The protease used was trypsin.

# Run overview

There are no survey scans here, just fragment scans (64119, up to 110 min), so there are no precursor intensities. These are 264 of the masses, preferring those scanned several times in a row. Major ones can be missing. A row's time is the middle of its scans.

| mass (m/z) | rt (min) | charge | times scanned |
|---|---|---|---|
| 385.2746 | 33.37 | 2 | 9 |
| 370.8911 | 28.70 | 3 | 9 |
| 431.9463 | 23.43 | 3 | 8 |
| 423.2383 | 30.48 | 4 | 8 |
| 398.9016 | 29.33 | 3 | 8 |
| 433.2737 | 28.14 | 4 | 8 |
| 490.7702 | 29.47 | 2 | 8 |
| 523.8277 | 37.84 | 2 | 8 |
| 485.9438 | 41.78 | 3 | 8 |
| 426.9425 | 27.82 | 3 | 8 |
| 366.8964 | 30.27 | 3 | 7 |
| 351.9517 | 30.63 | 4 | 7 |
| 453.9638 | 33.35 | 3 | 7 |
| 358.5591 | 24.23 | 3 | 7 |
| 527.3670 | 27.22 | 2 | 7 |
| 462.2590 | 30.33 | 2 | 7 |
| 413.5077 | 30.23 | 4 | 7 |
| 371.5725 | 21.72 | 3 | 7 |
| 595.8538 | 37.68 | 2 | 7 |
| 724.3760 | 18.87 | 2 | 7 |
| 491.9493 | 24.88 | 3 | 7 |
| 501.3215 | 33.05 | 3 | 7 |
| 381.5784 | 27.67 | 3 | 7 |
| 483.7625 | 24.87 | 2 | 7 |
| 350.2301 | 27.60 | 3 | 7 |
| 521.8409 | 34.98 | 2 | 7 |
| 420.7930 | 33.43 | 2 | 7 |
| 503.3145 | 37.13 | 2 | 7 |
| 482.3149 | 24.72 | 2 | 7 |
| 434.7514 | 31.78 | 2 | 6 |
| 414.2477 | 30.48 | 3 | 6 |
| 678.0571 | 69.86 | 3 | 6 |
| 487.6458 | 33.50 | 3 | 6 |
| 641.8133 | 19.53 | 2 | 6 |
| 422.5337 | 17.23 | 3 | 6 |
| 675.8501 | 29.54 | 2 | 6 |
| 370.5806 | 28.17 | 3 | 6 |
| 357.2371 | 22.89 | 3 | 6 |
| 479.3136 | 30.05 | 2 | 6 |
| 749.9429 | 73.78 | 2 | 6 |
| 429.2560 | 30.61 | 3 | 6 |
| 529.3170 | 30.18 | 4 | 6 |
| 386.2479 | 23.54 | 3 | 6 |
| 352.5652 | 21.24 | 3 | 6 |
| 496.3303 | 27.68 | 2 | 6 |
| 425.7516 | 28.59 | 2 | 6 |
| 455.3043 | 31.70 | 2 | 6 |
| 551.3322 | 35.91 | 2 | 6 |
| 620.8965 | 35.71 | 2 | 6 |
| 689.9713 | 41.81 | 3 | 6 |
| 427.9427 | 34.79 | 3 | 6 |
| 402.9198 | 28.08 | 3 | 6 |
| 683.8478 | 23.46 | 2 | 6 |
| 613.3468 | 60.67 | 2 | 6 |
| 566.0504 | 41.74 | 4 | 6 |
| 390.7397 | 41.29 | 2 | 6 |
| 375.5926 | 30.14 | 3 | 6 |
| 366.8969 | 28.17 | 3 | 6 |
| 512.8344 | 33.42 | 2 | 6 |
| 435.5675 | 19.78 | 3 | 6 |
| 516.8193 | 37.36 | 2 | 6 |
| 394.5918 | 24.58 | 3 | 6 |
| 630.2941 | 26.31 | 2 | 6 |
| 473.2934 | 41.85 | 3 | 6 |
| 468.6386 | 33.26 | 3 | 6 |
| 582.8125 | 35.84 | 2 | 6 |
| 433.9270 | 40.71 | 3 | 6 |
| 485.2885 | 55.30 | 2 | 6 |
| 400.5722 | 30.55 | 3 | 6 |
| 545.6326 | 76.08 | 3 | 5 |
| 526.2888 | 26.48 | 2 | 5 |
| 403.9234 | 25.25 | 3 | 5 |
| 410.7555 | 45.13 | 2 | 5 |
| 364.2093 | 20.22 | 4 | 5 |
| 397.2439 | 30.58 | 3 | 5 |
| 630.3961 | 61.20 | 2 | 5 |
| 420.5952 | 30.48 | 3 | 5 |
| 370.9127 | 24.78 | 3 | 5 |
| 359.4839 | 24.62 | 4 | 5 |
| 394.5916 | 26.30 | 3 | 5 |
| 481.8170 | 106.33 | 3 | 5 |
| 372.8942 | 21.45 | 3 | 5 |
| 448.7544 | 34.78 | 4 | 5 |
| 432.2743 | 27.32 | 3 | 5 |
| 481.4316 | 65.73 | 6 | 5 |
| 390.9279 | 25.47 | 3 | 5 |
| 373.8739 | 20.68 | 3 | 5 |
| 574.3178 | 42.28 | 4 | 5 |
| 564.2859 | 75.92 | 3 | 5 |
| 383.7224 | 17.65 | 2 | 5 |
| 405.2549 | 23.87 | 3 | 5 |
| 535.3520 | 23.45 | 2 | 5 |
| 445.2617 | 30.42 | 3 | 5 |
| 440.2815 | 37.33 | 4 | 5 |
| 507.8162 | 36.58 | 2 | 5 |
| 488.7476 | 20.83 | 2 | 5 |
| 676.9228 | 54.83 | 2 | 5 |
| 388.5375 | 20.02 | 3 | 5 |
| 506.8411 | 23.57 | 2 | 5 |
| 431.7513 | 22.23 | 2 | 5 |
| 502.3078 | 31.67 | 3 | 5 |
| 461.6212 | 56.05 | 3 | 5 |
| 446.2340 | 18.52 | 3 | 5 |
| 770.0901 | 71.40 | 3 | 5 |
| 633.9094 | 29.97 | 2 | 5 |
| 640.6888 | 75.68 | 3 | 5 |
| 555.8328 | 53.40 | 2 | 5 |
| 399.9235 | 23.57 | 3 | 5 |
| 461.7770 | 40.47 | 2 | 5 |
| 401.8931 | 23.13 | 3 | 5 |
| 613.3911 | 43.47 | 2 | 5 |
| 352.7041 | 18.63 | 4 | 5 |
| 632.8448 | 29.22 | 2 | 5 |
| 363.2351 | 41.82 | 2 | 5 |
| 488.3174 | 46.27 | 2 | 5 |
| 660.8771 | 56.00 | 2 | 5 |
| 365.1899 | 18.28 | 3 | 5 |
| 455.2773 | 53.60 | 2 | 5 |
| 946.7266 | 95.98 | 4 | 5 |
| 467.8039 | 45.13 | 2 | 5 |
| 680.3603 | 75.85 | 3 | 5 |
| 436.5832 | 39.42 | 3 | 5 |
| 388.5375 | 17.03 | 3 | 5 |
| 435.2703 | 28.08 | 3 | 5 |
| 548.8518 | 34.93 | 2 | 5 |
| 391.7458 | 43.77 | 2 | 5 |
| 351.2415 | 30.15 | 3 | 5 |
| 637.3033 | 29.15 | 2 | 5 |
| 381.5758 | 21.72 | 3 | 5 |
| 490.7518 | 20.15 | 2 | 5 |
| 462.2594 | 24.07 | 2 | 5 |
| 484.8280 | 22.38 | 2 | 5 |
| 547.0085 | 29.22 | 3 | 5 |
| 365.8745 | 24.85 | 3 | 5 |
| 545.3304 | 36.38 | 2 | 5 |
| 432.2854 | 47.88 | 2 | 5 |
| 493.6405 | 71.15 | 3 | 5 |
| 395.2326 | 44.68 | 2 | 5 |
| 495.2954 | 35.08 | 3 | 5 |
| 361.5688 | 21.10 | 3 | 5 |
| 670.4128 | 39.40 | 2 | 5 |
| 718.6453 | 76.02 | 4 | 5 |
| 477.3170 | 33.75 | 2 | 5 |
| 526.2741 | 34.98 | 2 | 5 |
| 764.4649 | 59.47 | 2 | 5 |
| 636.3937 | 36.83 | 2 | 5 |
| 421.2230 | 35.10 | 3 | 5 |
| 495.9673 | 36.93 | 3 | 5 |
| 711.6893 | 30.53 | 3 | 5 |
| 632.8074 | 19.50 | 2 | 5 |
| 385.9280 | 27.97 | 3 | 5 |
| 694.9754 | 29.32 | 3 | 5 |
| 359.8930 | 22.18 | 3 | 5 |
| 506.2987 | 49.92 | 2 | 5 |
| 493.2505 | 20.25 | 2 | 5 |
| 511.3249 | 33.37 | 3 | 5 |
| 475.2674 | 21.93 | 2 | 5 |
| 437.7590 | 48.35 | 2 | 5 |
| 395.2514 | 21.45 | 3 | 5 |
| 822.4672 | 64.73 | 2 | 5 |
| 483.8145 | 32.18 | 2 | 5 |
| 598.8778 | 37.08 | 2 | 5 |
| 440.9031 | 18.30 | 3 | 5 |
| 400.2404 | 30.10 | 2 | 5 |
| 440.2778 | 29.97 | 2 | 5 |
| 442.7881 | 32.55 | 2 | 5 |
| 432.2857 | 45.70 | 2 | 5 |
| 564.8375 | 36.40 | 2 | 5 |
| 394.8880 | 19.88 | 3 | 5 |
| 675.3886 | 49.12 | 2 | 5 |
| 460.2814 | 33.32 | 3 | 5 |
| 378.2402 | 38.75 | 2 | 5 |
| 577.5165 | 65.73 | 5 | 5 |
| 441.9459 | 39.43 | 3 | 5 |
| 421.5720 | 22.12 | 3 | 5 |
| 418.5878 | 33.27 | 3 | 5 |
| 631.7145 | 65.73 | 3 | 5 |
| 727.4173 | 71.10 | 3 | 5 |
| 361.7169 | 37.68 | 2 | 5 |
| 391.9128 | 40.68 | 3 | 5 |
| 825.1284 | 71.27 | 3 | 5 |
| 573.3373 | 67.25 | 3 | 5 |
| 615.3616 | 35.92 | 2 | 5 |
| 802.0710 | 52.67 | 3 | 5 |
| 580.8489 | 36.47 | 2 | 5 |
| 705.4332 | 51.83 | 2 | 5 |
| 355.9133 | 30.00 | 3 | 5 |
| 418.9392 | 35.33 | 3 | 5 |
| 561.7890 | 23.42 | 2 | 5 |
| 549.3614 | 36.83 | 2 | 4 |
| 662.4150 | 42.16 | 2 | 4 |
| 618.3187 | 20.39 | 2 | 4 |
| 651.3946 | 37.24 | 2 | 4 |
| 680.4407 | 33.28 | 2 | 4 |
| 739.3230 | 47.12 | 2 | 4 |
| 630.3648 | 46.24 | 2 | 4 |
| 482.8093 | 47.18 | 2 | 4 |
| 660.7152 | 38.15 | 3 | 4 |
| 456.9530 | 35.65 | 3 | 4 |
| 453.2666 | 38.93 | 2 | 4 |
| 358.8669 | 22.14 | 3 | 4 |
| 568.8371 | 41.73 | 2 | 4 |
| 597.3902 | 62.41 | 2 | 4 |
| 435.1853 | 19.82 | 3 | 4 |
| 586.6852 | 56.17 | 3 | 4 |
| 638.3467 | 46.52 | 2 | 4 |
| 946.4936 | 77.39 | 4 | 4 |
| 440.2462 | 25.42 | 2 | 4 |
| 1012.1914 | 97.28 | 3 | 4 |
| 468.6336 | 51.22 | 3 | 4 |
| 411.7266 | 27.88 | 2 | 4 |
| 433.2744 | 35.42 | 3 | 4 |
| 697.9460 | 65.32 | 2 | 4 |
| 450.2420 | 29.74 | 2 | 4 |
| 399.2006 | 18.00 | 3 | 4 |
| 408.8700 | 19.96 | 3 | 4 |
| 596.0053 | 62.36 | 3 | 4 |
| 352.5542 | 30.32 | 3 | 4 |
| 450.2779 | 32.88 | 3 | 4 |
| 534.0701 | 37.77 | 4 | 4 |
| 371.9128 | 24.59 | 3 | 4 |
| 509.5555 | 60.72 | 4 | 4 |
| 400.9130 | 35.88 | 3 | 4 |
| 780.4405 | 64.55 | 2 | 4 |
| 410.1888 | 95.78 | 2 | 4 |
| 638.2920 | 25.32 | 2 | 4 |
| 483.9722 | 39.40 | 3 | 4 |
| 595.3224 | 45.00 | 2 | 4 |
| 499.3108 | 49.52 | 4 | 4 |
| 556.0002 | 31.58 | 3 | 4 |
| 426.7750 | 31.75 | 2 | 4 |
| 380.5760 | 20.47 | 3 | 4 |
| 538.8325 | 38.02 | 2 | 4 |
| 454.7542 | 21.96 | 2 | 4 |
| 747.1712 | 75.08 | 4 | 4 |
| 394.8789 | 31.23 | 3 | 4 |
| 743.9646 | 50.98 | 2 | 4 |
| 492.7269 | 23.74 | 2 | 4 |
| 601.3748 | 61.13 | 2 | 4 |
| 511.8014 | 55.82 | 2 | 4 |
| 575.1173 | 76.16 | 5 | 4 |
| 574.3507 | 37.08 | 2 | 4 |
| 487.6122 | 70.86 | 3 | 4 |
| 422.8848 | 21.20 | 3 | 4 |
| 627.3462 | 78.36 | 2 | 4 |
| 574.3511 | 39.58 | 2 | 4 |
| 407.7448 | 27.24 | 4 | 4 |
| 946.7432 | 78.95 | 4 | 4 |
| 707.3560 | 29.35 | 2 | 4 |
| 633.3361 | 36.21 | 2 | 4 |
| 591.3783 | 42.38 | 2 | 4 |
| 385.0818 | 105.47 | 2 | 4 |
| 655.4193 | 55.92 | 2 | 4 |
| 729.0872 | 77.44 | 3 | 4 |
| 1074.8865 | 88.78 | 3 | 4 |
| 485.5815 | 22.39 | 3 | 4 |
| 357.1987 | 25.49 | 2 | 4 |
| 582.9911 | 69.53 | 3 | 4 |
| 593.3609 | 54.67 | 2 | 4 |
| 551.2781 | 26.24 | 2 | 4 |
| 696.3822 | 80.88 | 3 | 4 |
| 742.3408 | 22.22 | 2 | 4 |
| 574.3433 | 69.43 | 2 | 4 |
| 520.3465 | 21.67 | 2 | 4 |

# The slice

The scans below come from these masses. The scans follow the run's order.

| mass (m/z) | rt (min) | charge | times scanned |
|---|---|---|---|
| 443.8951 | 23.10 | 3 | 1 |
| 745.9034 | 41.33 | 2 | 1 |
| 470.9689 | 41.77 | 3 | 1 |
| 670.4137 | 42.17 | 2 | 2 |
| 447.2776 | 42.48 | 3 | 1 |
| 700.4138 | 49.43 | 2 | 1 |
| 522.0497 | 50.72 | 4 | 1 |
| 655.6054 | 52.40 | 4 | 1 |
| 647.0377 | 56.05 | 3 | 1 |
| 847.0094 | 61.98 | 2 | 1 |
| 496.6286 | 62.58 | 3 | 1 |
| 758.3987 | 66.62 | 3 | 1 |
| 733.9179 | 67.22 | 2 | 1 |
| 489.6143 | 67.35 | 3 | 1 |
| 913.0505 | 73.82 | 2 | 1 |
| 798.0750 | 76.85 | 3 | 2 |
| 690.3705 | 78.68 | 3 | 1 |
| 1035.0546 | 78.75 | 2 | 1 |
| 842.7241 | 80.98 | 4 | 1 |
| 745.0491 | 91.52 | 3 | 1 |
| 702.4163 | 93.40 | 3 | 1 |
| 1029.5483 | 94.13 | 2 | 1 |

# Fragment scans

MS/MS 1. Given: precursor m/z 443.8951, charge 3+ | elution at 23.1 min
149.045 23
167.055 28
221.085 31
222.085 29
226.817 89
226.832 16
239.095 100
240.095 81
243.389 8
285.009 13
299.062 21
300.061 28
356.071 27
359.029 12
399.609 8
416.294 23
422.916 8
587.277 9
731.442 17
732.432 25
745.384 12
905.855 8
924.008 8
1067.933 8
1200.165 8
Peptide call: unassigned

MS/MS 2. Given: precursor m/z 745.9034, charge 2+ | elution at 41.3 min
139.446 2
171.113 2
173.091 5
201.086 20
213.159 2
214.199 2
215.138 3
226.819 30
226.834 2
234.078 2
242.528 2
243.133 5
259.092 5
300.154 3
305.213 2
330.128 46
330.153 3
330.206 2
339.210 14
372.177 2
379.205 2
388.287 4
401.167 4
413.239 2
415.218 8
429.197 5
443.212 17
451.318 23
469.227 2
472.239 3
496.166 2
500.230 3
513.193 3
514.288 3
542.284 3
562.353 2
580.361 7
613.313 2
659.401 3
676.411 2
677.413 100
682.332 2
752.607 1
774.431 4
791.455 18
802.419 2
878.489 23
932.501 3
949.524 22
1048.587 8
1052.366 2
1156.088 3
Peptide call: AEEIVASNPEK(+304.21)
Conf.: firm, 99%
Interpreted peaks: y(3)+ (677.413); b(3)+ (330.128); y(5)+ (878.489); y(1)+ (451.318); y(6)+ (949.524); b(2)+ (201.086); y(4)+ (791.455); b(4)+ (443.212); a(4)+ (415.218); y(7)+ (1048.587); y(2)+ (580.361); int EI (243.133); int EE (259.092); a(2)+ (173.091); y(4)-NH3+ (774.431); b(5)+ (542.284); y(6)-NH3+ (932.501); a(5)+ (514.288); int EI-CO (215.138); y(3)-H2O+ (659.401); int VA (171.113); int EEI (372.177); y(2)-H2O+ (562.353); whole tag (305.213); b(7)-H2O+ (682.332); int IV (213.159); b(6)+ (613.313); int EIVA (413.239)

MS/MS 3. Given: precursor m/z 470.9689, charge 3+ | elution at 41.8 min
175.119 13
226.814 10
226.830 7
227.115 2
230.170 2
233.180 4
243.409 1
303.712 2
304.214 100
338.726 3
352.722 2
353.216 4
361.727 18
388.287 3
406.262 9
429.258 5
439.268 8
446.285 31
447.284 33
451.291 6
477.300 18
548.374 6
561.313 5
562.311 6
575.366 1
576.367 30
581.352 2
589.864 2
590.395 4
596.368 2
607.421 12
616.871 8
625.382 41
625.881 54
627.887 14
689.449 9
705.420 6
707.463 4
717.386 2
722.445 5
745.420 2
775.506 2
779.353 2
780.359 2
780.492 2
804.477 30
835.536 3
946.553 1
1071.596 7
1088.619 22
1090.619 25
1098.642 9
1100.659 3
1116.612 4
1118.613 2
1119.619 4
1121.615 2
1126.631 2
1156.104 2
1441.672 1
Peptide call: (+304.21)-TAVIN(+0.98)K(+304.21)R
Conf.: firm, 99%
Interpreted peaks: y(2)++ (304.214); b(5)+ (804.477); b(3)+ (576.367); b(2)+ (477.300); y(3)++ (361.727); y(1)+ (175.119); y(2)+ (607.421); b(1)+ (406.262); b(4)+ (689.449); y(3)-NH3+ (705.420); a(3)+ (548.374); y(3)+ (722.445); y(2)-NH3+ (590.395); y(3)-NH3++ (353.216); y(4)+ (835.536)

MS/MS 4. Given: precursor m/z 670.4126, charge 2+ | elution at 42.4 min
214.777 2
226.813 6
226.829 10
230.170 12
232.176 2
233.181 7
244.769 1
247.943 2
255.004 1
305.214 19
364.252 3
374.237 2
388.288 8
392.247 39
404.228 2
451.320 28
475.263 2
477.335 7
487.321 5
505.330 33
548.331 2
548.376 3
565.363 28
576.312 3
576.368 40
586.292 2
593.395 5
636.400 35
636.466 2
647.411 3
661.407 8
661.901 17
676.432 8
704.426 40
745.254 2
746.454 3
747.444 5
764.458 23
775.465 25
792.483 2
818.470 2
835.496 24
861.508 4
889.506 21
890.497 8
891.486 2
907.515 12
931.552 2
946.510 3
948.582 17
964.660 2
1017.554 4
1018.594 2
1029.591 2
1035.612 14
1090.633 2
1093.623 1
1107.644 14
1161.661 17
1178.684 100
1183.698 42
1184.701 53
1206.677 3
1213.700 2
Peptide call: (+304.21)-SLAQANK(+304.21)
Conf.: firm, 99%
Interpreted peaks: b(3)+ (576.368); b(4)+ (704.426); b(1)+ (392.247); y(3)+ (636.400); b(2)+ (505.330); y(1)+ (451.320); y(2)+ (565.363); b(5)+ (775.465); y(5)+ (835.496); y(4)+ (764.458); b(6)+ (889.506); whole tag (305.214); precursor-NH3++ (661.901); y(6)+ (948.582); precursor-H2O++ (661.407); a(4)+ (676.432); a(2)+ (477.335); b(2)-H2O+ (487.321); a(6)+ (861.508); a(1)+ (364.252); a(3)+ (548.376); y(5)-NH3+ (818.470); y(2)-NH3+ (548.331); y(6)-NH3+ (931.552)

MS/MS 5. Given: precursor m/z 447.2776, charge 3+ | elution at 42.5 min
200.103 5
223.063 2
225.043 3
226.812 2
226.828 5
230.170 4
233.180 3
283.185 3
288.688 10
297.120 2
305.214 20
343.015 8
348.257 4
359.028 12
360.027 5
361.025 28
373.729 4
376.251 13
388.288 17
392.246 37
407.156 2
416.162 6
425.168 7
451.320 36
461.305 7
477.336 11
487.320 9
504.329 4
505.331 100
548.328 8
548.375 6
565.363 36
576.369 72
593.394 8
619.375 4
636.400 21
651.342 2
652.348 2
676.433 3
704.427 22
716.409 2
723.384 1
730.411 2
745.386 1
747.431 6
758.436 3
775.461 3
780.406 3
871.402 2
The same neutral mass as scan 4, at another charge and at about the same time. Recurring here: scan 4's b(1)+, b(2)+, b(3)+, b(4)+, b(5)+, y(1)+, y(2)+ and y(3)+.
Peptide call: (+304.21)-SLAQANK(+304.21)
Conf.: firm, 99%
Interpreted peaks: b(2)+ (505.331); b(3)+ (576.369); b(1)+ (392.246); y(1)+ (451.320); y(2)+ (565.363); b(4)+ (704.427); y(3)+ (636.400); whole tag (305.214); a(2)+ (477.336); b(2)-H2O+ (487.320); y(4)-NH3+ (747.431); a(3)+ (548.375); int AQ (200.103); y(3)-NH3+ (619.375); a(4)+ (676.433); y(2)++ (283.185); b(5)-NH3+ (758.436); b(5)+ (775.461)

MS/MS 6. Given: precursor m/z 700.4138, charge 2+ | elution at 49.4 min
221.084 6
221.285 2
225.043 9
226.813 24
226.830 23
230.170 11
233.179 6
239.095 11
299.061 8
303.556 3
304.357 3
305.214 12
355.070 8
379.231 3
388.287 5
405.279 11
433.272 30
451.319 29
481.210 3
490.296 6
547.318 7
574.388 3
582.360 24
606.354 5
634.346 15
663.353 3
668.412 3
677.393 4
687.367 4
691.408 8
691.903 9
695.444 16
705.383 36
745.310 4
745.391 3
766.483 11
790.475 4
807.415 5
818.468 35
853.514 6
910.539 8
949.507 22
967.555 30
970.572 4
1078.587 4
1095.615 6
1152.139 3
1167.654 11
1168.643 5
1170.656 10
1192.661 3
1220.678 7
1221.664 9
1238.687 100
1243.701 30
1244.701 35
Peptide call: (+304.21)-QGGSALMK(+304.21)
Conf.: firm, 99%
Interpreted peaks: b(5)+ (705.383); b(6)+ (818.468); b(1)+ (433.272); y(7)+ (967.555); y(1)+ (451.319); y(2)+ (582.360); b(7)+ (949.507); y(3)+ (695.444); b(4)+ (634.346); whole tag (305.214); y(4)+ (766.483); a(1)+ (405.279); precursor-NH3++ (691.903); y(6)+ (910.539); precursor-H2O++ (691.408); b(3)+ (547.318); b(2)+ (490.296); y(5)+ (853.514); a(4)+ (606.354); a(5)+ (677.393); b(5)-H2O+ (687.367); a(6)+ (790.475)

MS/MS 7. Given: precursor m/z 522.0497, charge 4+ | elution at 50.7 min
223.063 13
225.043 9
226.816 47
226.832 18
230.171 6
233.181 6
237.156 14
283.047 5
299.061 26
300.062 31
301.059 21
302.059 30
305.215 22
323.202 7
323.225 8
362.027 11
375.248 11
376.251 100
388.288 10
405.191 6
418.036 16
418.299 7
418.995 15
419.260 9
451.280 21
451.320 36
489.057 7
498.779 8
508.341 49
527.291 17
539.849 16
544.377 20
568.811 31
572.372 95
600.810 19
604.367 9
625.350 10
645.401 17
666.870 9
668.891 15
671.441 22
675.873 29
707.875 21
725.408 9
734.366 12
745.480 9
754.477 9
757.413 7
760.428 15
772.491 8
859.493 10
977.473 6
Peptide call: (+304.21)-APVVTIM(+15.99)GHVDHGK(+304.21)
Conf.: firm, 99%
Interpreted peaks: b(1)+ (376.251); b(3)+ (572.372); y(2)+ (508.341); y(1)+ (451.320); y(8)-CH4SO++ (568.811); y(10)-CH4SO++ (675.873); b(4)+ (671.441); whole tag (305.215); y(10)++ (707.875); a(3)+ (544.377); y(8)++ (600.810); y(7)++ (527.291); y(3)+ (645.401); y(4)+ (760.428); y(5)+ (859.493); y(11)-CH4SO++ (725.408); b(5)-H2O+ (754.477); b(5)+ (772.491); y(6)++ (498.779); y(11)++ (757.413); y(3)++ (323.202)

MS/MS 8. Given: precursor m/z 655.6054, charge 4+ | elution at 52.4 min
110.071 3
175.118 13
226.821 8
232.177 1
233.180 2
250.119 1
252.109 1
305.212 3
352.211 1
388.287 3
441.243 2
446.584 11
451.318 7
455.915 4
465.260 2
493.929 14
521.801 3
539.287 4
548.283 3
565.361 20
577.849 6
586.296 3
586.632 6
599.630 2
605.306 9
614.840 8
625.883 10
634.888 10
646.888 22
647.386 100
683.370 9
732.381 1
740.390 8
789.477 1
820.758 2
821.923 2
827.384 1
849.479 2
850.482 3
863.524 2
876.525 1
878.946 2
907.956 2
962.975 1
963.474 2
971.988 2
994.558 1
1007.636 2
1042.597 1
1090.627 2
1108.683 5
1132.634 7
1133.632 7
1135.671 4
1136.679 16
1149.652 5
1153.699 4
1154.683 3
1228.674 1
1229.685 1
Peptide call: (+304.21)-NQRPELWHNYNGQINK(+304.21)
Conf.: firm, 99%
Interpreted peaks: y(2)+ (565.361); b(9)+++ (493.929); b(12)+++ (605.306); b(8)++ (683.370); b(9)++ (740.390); b(7)++ (614.840); y(1)+ (451.318); b(11)+++ M+1 (586.632); b(8)+++ (455.915); b(11)+++ (586.296); b(6)++ (521.801); whole tag (305.212); b(10)+++ (548.283); H immonium (110.071); b(11)++ (878.946); b(5)++ (465.260); b(13)-NH3++ M+1 (963.474); b(10)++ (821.923); y(5)+ (863.524); b(3)++ (352.211); b(7)+ M+1 (1229.685); b(7)+ (1228.674); y(4)-NH3+ (789.477); b(6)+ (1042.597); b(13)-NH3++ (962.975)

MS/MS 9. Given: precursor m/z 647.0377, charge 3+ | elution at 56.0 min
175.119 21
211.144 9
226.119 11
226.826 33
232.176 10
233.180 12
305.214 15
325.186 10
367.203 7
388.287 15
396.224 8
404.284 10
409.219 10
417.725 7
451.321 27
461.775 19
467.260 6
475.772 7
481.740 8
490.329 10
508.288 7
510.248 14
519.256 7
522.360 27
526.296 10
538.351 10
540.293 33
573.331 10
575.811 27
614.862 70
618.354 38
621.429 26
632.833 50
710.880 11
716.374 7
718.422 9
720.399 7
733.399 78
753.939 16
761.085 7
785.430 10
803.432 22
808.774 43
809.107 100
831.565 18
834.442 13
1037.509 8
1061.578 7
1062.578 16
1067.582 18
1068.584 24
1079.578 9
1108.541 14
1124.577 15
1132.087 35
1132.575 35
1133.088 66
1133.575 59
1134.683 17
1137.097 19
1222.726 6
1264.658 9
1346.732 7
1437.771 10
Peptide call: unassigned

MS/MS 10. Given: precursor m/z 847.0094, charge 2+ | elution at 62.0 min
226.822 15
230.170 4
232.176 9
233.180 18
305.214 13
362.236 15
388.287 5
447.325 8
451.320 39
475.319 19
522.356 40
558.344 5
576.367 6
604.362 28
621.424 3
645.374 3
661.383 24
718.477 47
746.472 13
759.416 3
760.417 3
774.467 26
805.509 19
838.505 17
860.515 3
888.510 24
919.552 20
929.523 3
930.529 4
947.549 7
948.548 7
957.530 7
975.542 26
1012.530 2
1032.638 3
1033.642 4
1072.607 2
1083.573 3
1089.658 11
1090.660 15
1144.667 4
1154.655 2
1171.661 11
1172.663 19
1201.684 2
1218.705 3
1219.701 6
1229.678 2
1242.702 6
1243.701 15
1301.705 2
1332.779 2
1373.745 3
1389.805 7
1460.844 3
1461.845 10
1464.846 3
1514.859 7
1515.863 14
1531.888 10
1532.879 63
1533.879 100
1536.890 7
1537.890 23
Peptide call: (+304.21)-GLEGINSPVAK(+304.21)
Conf.: firm, 99%
Interpreted peaks: y(4)+ (718.477); y(2)+ (522.356); y(1)+ (451.320); b(3)+ (604.362); b(7)+ (975.542); b(5)+ (774.467); b(4)+ (661.383); b(6)+ (888.510); y(6)+ (919.552); b(2)+ (475.319); y(5)+ (805.509); precursor-NH3++ (838.505); b(1)+ (362.236); y(8)+ M+1 (1090.660); a(5)+ (746.472); whole tag (305.214); b(9)+ (1171.661); y(8)+ (1089.658); a(2)+ (447.325); a(7)+ M+1 (948.548); b(7)-H2O+ (957.530); a(7)+ (947.549); a(3)+ (576.367); b(10)+ (1242.702); y(7)+ M+1 (1033.642); y(3)+ (621.424); y(7)+ (1032.638); y(9)+ (1218.705); a(6)+ (860.515); y(9)-NH3+ (1201.684)

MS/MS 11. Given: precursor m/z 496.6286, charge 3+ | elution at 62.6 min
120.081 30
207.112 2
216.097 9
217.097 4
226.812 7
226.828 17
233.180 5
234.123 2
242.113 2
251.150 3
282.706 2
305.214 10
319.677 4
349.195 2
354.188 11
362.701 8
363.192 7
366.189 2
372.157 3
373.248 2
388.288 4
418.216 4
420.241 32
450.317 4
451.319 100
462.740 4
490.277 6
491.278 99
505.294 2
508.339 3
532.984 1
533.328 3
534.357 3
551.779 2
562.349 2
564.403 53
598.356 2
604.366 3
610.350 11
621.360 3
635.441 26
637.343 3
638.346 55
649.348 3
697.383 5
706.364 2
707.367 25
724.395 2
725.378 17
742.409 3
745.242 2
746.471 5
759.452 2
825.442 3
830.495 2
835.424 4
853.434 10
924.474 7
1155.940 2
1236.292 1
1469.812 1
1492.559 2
Peptide call: (+304.21)-N(+0.98)AFSQALK(+304.21)
Conf.: firm, 99%
Interpreted peaks: y(1)+ (451.319); b(2)+ (491.278); b(3)+ (638.346); y(2)+ (564.403); b(1)+ (420.241); F immonium (120.081); y(3)+ (635.441); b(4)-H2O+ (707.367); b(4)+ (725.378); a(3)+ (610.350); whole tag (305.214); b(5)+ (853.434); int SQ (216.097); b(6)+ (924.474); y(4)-NH3+ (746.471); a(4)+ (697.383); b(5)-H2O+ (835.424); a(5)+ (825.442); y(2)++ (282.706)

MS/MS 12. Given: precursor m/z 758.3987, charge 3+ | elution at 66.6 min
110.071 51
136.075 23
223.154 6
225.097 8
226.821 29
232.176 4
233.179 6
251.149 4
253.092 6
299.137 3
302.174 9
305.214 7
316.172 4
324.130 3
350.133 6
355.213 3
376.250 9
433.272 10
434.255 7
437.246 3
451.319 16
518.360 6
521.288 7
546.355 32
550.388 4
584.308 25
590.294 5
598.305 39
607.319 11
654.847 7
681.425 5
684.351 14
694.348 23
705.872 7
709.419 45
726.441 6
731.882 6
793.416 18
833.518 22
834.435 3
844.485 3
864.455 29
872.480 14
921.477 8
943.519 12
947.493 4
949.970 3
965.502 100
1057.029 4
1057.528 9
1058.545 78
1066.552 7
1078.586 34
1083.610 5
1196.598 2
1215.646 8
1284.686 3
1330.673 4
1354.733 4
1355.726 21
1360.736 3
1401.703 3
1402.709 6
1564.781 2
Peptide call: (+304.21)-AGLYYADHITAVSPTYAR
Conf.: firm, 99%
Interpreted peaks: y(9)+ (965.502); b(7)+ (1058.545); H immonium (110.071); b(4)+ (709.419); b(8)++ (598.305); y(10)+ (1078.586); b(3)+ (546.355); y(8)+ (864.455); y(6)+ (694.348); Y immonium (136.075); y(7)+ (793.416); b(5)+ (872.480); b(6)+ (943.519); y(5)+ (607.319); b(2)+ (433.272); b(1)+ (376.250); int DH-CO (225.097); y(11)+ (1215.646); b(9)++ (654.847); whole tag (305.214); int HI-CO (223.154); a(3)+ (518.360); int YAD (350.133); b(11)-H2O++ (731.882); int DH (253.092); y(5)-NH3+ (590.294); a(4)+ (681.425); y(12)+ (1330.673); int HI (251.149); y(9)-H2O+ (947.493); y(13)+ (1401.703); a(5)+ (844.485); int ADH (324.130); y(14)+ (1564.781)
Probably mixed in: (+304.21)-ESYPWVK(+304.21)/2 at m/z 758.94, with y(1)+ (451.319); b(2)+ (521.288); y(2)+ (550.388); b(3)+ (684.351); y(4)+ (833.518); b(6)+ (1066.552); y(6)+ (1083.610)

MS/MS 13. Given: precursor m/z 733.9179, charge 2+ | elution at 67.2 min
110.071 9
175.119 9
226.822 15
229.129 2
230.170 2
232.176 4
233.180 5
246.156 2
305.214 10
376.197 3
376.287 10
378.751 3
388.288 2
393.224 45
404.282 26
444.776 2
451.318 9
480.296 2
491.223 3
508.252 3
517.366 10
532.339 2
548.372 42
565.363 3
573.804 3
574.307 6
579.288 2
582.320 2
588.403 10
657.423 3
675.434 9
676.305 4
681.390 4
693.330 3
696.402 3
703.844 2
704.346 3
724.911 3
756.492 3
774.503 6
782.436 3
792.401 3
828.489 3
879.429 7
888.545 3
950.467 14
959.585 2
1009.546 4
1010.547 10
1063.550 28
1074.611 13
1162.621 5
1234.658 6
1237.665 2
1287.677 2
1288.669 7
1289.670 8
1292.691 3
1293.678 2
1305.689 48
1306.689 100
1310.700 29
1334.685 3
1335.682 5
Peptide call: (+304.21)-VIASVNADFAR
Conf.: firm, 99%
Interpreted peaks: y(3)+ (393.224); y(10)+ (1063.550); b(1)+ (404.282); y(9)+ (950.467); b(8)+ (1074.611); b(2)+ (517.366); a(1)+ (376.287); whole tag (305.214); b(3)+ (588.403); y(1)+ (175.119); b(4)+ (675.434); y(8)+ (879.429); b(5)+ (774.503); y(6)-NH3+ (676.305); y(3)-NH3+ (376.197); y(4)+ (508.252); y(7)+ (792.401); b(4)-H2O+ (657.423); y(6)+ (693.330); b(6)+ (888.545); precursor-H2O++ (724.911); y(4)-NH3+ (491.223); b(5)-H2O+ (756.492); y(5)+ (579.288); y(2)+ (246.156); y(2)-NH3+ (229.129); b(7)+ (959.585)
Probably mixed in: (+304.21)-NYVTLDHMEVMNK(+304.21)/3 at m/z 734.72, with y(1)+ (451.318); y(2)+ (565.363); b(2)+ (582.320); b(3)+ (681.390); y(3)+ (696.402); b(4)+ (782.436); b(6)+ (1010.547)

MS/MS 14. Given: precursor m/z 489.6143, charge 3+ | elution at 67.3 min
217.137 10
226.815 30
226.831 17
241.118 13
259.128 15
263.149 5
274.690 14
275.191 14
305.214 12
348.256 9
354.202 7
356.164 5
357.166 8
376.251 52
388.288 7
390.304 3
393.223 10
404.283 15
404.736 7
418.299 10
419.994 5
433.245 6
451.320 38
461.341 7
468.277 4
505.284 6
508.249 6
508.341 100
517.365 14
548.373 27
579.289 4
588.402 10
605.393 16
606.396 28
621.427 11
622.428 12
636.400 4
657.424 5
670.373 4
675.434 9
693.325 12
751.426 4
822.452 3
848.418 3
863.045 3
The same neutral mass as scan 13, in a different charge state and at about the same time. Shared peaks include scan 13's b(1)+, b(2)+, b(3)+, b(4)+, y(3)+, y(4)+, y(5)+ and y(6)+.
Peptide call: (+304.21)-VIASVNADFAR
Conf.: good, 90%
Interpreted peaks: b(1)+ (404.283); b(2)+ (517.365); whole tag (305.214); y(6)+ (693.325); y(3)+ (393.223); b(3)+ (588.402); b(4)+ (675.434); y(4)+ (508.249); b(4)-H2O+ (657.424); y(5)+ (579.289)

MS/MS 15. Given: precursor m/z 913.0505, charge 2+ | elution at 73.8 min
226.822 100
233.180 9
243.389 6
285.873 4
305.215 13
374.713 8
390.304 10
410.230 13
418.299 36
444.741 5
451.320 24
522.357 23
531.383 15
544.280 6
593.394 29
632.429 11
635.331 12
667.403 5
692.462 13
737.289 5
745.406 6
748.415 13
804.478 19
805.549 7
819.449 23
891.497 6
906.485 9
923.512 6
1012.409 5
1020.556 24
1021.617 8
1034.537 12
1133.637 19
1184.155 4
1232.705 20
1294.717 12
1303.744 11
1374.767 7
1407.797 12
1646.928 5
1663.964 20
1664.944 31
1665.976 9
Peptide call: (+304.21)-ILTGDSELVAAK(+304.21)
Conf.: firm, 99%
Interpreted peaks: b(1)+ (418.299); y(3)+ (593.394); y(1)+ (451.320); b(7)+ (1020.556); y(2)+ (522.357); b(9)+ (1232.705); b(8)+ (1133.637); b(5)+ (804.478); b(2)+ (531.383); whole tag (305.215); y(4)+ (692.462); y(10)+ (1294.717); y(11)+ (1407.797); b(3)+ (632.429); b(10)+ (1303.744); a(1)+ (390.304); y(7)+ (1021.617); b(11)+ (1374.767); y(5)+ (805.549)

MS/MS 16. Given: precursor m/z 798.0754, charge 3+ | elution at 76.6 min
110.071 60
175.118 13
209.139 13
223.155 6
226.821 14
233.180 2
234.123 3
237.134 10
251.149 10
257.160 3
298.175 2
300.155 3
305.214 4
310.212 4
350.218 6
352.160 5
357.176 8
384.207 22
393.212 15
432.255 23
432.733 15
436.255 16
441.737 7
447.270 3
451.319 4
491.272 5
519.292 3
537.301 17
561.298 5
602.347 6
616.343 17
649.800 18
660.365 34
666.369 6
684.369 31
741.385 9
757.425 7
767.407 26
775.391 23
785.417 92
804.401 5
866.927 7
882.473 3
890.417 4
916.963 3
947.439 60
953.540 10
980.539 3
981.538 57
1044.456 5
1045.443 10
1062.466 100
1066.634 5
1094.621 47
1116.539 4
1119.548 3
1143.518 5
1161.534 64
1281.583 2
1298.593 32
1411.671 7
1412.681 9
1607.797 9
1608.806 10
Peptide call: (+304.21)-MTFTPVLHVN(+0.98)GDDVESAVR
Conf.: firm, 99%
Interpreted peaks: y(10)+ (1062.466); b(4)+ (785.417); y(11)+ (1161.534); y(9)+ (947.439); H immonium (110.071); b(6)+ (981.538); b(7)+ (1094.621); y(6)+ (660.365); y(12)+ (1298.593); b(3)+ (684.369); b(4)-H2O+ (767.407); y(7)+ (775.391); y(4)+ (432.255); y(12)++ (649.800); b(2)+ (537.301); b(8)++ (616.343); b(1)+ (436.255); y(1)+ (175.118); int HV-CO (209.139); y(15)+ M+1 (1608.806); int LH (251.149); a(6)+ (953.540); y(10)-NH3+ (1045.443); int HV (237.134); y(15)+ (1607.797); y(13)+ M+1 (1412.681); y(13)+ (1411.671); a(4)+ (757.425); b(13)++ (866.927); int LH-CO (223.155); int VLH (350.218); y(10)-H2O+ (1044.456); y(11)-H2O+ (1143.518); y(5)+ (561.298); int HVN(+0.98) (352.160); y(15)++ (804.401); y(8)+ (890.417); whole tag (305.214); int PVL (310.212); int PVLH (447.270); y(2)-NH3+ (257.160); b(2)-H2O+ (519.292); b(5)+ (882.473); int TPV (298.175)

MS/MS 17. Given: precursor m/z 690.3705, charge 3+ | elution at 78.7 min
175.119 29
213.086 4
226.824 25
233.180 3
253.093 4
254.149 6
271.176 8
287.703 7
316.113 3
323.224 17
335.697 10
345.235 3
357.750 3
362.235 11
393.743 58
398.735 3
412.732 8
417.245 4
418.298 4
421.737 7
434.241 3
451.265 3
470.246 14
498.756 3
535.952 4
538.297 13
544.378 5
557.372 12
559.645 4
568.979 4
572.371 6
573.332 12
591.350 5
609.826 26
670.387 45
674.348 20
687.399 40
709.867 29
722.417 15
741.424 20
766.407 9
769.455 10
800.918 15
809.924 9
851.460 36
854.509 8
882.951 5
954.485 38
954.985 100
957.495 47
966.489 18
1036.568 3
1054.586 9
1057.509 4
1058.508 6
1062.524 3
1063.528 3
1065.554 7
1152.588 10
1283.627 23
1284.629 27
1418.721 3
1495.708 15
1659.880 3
Peptide call: (+304.21)-LRPDMSVDEAISYIR
Conf.: firm, 99%
Interpreted peaks: b(4)++ (393.743); y(7)+ (851.460); b(10)++ (709.867); y(1)+ (175.119); y(11)+ M+1 (1284.629); b(8)++ (609.826); y(11)+ (1283.627); b(9)++ (674.348); y(8)+ (966.489); b(12)-H2O++ (800.918); y(13)+ (1495.708); y(6)+ (722.417); y(4)+ (538.297); b(2)-NH3+ (557.372); y(10)+ (1152.588); b(4)-NH3+ (769.455); b(12)++ (809.924); b(11)++ (766.407); y(2)-NH3+ (271.176); y(9)+ (1065.554); b(2)++ (287.703); int PD (213.086); b(1)+ (418.298); b(10)+ (1418.721); y(3)-NH3+ (434.241); int DEA (316.113); y(3)+ (451.265)

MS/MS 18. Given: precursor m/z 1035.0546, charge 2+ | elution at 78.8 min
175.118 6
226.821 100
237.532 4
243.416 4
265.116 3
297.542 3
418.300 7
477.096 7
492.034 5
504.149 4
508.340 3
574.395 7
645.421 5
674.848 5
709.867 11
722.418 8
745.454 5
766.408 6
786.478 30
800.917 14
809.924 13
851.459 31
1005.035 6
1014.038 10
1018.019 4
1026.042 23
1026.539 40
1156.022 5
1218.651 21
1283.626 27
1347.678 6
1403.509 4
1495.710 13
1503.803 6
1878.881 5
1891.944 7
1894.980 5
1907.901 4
Same neutral mass as scan 17, in a different charge state and at about the same time. Recurring here: scan 17's b(10)++, b(11)++, b(12)++, y(1)+, y(6)+, y(7)+, y(11)+ and y(13)+.
Peptide call: (+304.21)-LRPDMSVDEAISYIR
Conf.: firm, 99%
Interpreted peaks: precursor-NH3++ (1026.539); y(7)+ (851.459); b(4)+ (786.478); y(11)+ (1283.626); precursor-H2O++ (1026.042); b(8)+ (1218.651); b(12)-H2O++ (800.917); y(13)+ (1495.710); b(12)++ (809.924); b(10)++ (709.867); y(6)+ (722.418); b(1)+ (418.300); b(2)+ (574.395); y(1)+ (175.118); b(11)++ (766.408); b(9)+ (1347.678); b(14)+ (1894.980)

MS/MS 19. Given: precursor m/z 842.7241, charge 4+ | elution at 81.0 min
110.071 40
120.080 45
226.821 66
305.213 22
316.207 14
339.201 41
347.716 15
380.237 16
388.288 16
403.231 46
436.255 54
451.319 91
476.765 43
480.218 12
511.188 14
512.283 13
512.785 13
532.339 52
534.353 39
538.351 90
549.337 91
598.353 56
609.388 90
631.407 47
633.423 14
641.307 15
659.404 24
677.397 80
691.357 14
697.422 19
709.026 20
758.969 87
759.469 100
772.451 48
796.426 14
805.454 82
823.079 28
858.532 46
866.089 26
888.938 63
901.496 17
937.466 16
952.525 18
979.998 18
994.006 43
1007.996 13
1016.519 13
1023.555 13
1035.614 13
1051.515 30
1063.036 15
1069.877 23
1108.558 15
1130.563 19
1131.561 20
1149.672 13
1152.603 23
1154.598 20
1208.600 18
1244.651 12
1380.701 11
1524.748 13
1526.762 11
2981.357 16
Peptide call: (+304.21)-GGLVQVPEK(+304.21)PGLGVEIDMDQVM(+15.99)K(+304.21)
Conf.: good, 90%
Interpreted peaks: b(5)+ (759.469); y(1)+ (451.319); b(9)++ (758.969); y(2)+ (598.353); b(3)+ (532.339); b(4)+ (631.407); b(6)+ (858.532); y(2)-CH4SO+ (534.353); int PEK(+304.21) (659.404); whole tag (305.213); y(3)+ (697.422); y(3)-CH4SO+ (633.423)
Probably mixed in: (+304.21)-MIQQFAELSGDHNPIHLNDEYASK(+304.21)/4 at m/z 842.18, with y(2)+ (538.351); b(2)+ (549.337); y(3)+ (609.388); b(3)+ (677.397); y(4)+ (772.451); b(4)+ (805.454); y(5)+ (901.496); b(5)+ (952.525); y(6)+ (1016.519); b(6)+ (1023.555); y(7)+ (1130.563); b(7)+ (1152.603); y(9)+ (1380.701)

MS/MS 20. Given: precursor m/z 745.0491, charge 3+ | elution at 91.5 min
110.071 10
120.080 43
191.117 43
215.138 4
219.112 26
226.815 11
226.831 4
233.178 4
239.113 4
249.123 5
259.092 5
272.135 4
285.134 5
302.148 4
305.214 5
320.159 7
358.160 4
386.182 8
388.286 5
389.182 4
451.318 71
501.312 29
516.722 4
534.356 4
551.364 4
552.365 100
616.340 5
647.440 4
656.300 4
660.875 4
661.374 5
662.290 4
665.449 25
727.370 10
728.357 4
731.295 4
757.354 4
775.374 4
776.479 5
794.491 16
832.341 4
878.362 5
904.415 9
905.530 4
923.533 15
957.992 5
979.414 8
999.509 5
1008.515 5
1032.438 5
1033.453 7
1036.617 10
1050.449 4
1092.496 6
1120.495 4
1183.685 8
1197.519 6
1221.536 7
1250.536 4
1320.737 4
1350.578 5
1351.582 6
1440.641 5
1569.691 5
Peptide call: AFTSEEFTHFLEELTK(+304.21)
Conf.: firm, 99%
Interpreted peaks: y(2)+ (552.365); y(1)+ (451.318); F immonium (120.080); a(2)+ (191.117); b(2)+ (219.112); y(3)+ (665.449); y(4)+ (794.491); y(5)+ (923.533); y(6)+ (1036.617); H immonium (110.071); y(7)+ (1183.685); int FTH (386.182); b(3)+ (320.159); b(10)+ (1197.519); y(8)++ M+1 (661.374); whole tag (305.214); y(4)-H2O+ (776.479); y(14)-NH3++ (999.509); int EE (259.092); b(9)-H2O+ (1032.438); int FT (249.123); int HF (285.134); b(4)-H2O+ (389.182); y(5)-H2O+ (905.530); int TH (239.113); int LT (215.138); b(9)-H2O++ (516.722); y(8)++ (660.875); b(3)-H2O+ (302.148); y(2)-H2O+ (534.356); y(3)-H2O+ (647.440); b(9)+ (1050.449); y(8)+ (1320.737)

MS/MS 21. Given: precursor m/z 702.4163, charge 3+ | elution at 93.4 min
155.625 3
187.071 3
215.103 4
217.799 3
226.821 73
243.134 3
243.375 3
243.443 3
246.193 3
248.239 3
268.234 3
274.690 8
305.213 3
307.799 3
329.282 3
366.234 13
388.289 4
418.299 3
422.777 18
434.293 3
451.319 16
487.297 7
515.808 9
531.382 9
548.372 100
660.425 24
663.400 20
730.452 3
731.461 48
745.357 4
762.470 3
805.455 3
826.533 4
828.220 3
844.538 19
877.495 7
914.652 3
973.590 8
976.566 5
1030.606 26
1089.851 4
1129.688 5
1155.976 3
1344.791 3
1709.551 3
Peptide call: (+304.21)-LLEALEGVVDVDPK(+304.21)
Conf.: firm, 99%
Interpreted peaks: y(2)+ (548.372); b(4)+ (731.461); b(7)+ (1030.606); b(3)+ (660.425); y(3)+ (663.400); b(5)+ (844.538); y(1)+ (451.319); b(2)+ (531.382); y(2)++ (274.690); b(6)+ (973.590); y(5)+ (877.495); b(8)+ (1129.688); y(6)+ (976.566); int VD (215.103); b(5)-H2O+ (826.533); int LE (243.134); b(1)+ (418.299); whole tag (305.213); int EG (187.071); y(1)-NH3+ (434.293); y(4)+ (762.470)

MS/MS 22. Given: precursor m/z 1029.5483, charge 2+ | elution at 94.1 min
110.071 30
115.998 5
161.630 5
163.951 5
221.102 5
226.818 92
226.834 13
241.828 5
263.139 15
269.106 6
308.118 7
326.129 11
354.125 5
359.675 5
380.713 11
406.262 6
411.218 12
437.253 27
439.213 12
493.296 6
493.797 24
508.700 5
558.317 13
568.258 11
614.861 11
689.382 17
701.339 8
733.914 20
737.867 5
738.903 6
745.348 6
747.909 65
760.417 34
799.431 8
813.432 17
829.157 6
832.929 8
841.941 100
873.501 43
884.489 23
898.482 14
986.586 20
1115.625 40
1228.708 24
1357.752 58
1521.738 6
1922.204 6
Peptide call: (+304.21)-TGPEAILELEHMGLPF
Conf.: firm, 99%
Interpreted peaks: b(13)++ (841.941); b(11)++ (747.909); b(10)+ (1357.752); b(6)+ (873.501); b(8)+ (1115.625); b(5)+ (760.417); H immonium (110.071); b(9)+ (1228.708); b(7)+ (986.586); b(12)++ (813.432); b(4)+ (689.382); y(2)+ (263.139); b(14)++ (898.482); int HMGL (439.213); int HMG (326.129); b(13)-H2O++ (832.929); y(6)+ (701.339); int HM (269.106); b(1)+ (406.262); b(11)-H2O++ (738.903)

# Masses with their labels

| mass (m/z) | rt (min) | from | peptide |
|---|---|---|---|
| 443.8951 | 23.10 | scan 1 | unknown |
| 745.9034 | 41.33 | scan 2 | AEEIVASNPEK(+304.21) |
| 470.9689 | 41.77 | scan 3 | (+304.21)-TAVIN(+0.98)K(+304.21)R |
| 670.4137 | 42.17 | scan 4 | (+304.21)-SLAQANK(+304.21) |
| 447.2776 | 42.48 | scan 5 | (+304.21)-SLAQANK(+304.21) |
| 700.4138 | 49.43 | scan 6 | (+304.21)-QGGSALMK(+304.21) |
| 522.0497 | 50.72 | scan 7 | (+304.21)-APVVTIM(+15.99)GHVDHGK(+304.21) |
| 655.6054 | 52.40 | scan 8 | (+304.21)-NQRPELWHNYNGQINK(+304.21) |
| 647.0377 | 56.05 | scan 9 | unknown |
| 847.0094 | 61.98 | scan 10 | (+304.21)-GLEGINSPVAK(+304.21) |
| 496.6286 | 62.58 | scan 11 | (+304.21)-N(+0.98)AFSQALK(+304.21) |
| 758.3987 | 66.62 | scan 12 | (+304.21)-AGLYYADHITAVSPTYAR |
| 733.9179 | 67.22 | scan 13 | (+304.21)-VIASVNADFAR |
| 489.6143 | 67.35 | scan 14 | (+304.21)-VIASVNADFAR |
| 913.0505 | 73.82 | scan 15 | (+304.21)-ILTGDSELVAAK(+304.21) |
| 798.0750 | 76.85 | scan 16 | (+304.21)-MTFTPVLHVN(+0.98)GDDVESAVR |
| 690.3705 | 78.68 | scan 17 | (+304.21)-LRPDMSVDEAISYIR |
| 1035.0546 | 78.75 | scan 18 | (+304.21)-LRPDMSVDEAISYIR |
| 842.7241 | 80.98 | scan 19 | (+304.21)-GGLVQVPEK(+304.21)PGLGVEIDMDQVM(+15.99)K(+304.21) |
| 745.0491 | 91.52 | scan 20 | AFTSEEFTHFLEELTK(+304.21) |
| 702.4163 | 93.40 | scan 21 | (+304.21)-LLEALEGVVDVDPK(+304.21) |
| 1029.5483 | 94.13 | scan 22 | (+304.21)-TGPEAILELEHMGLPF |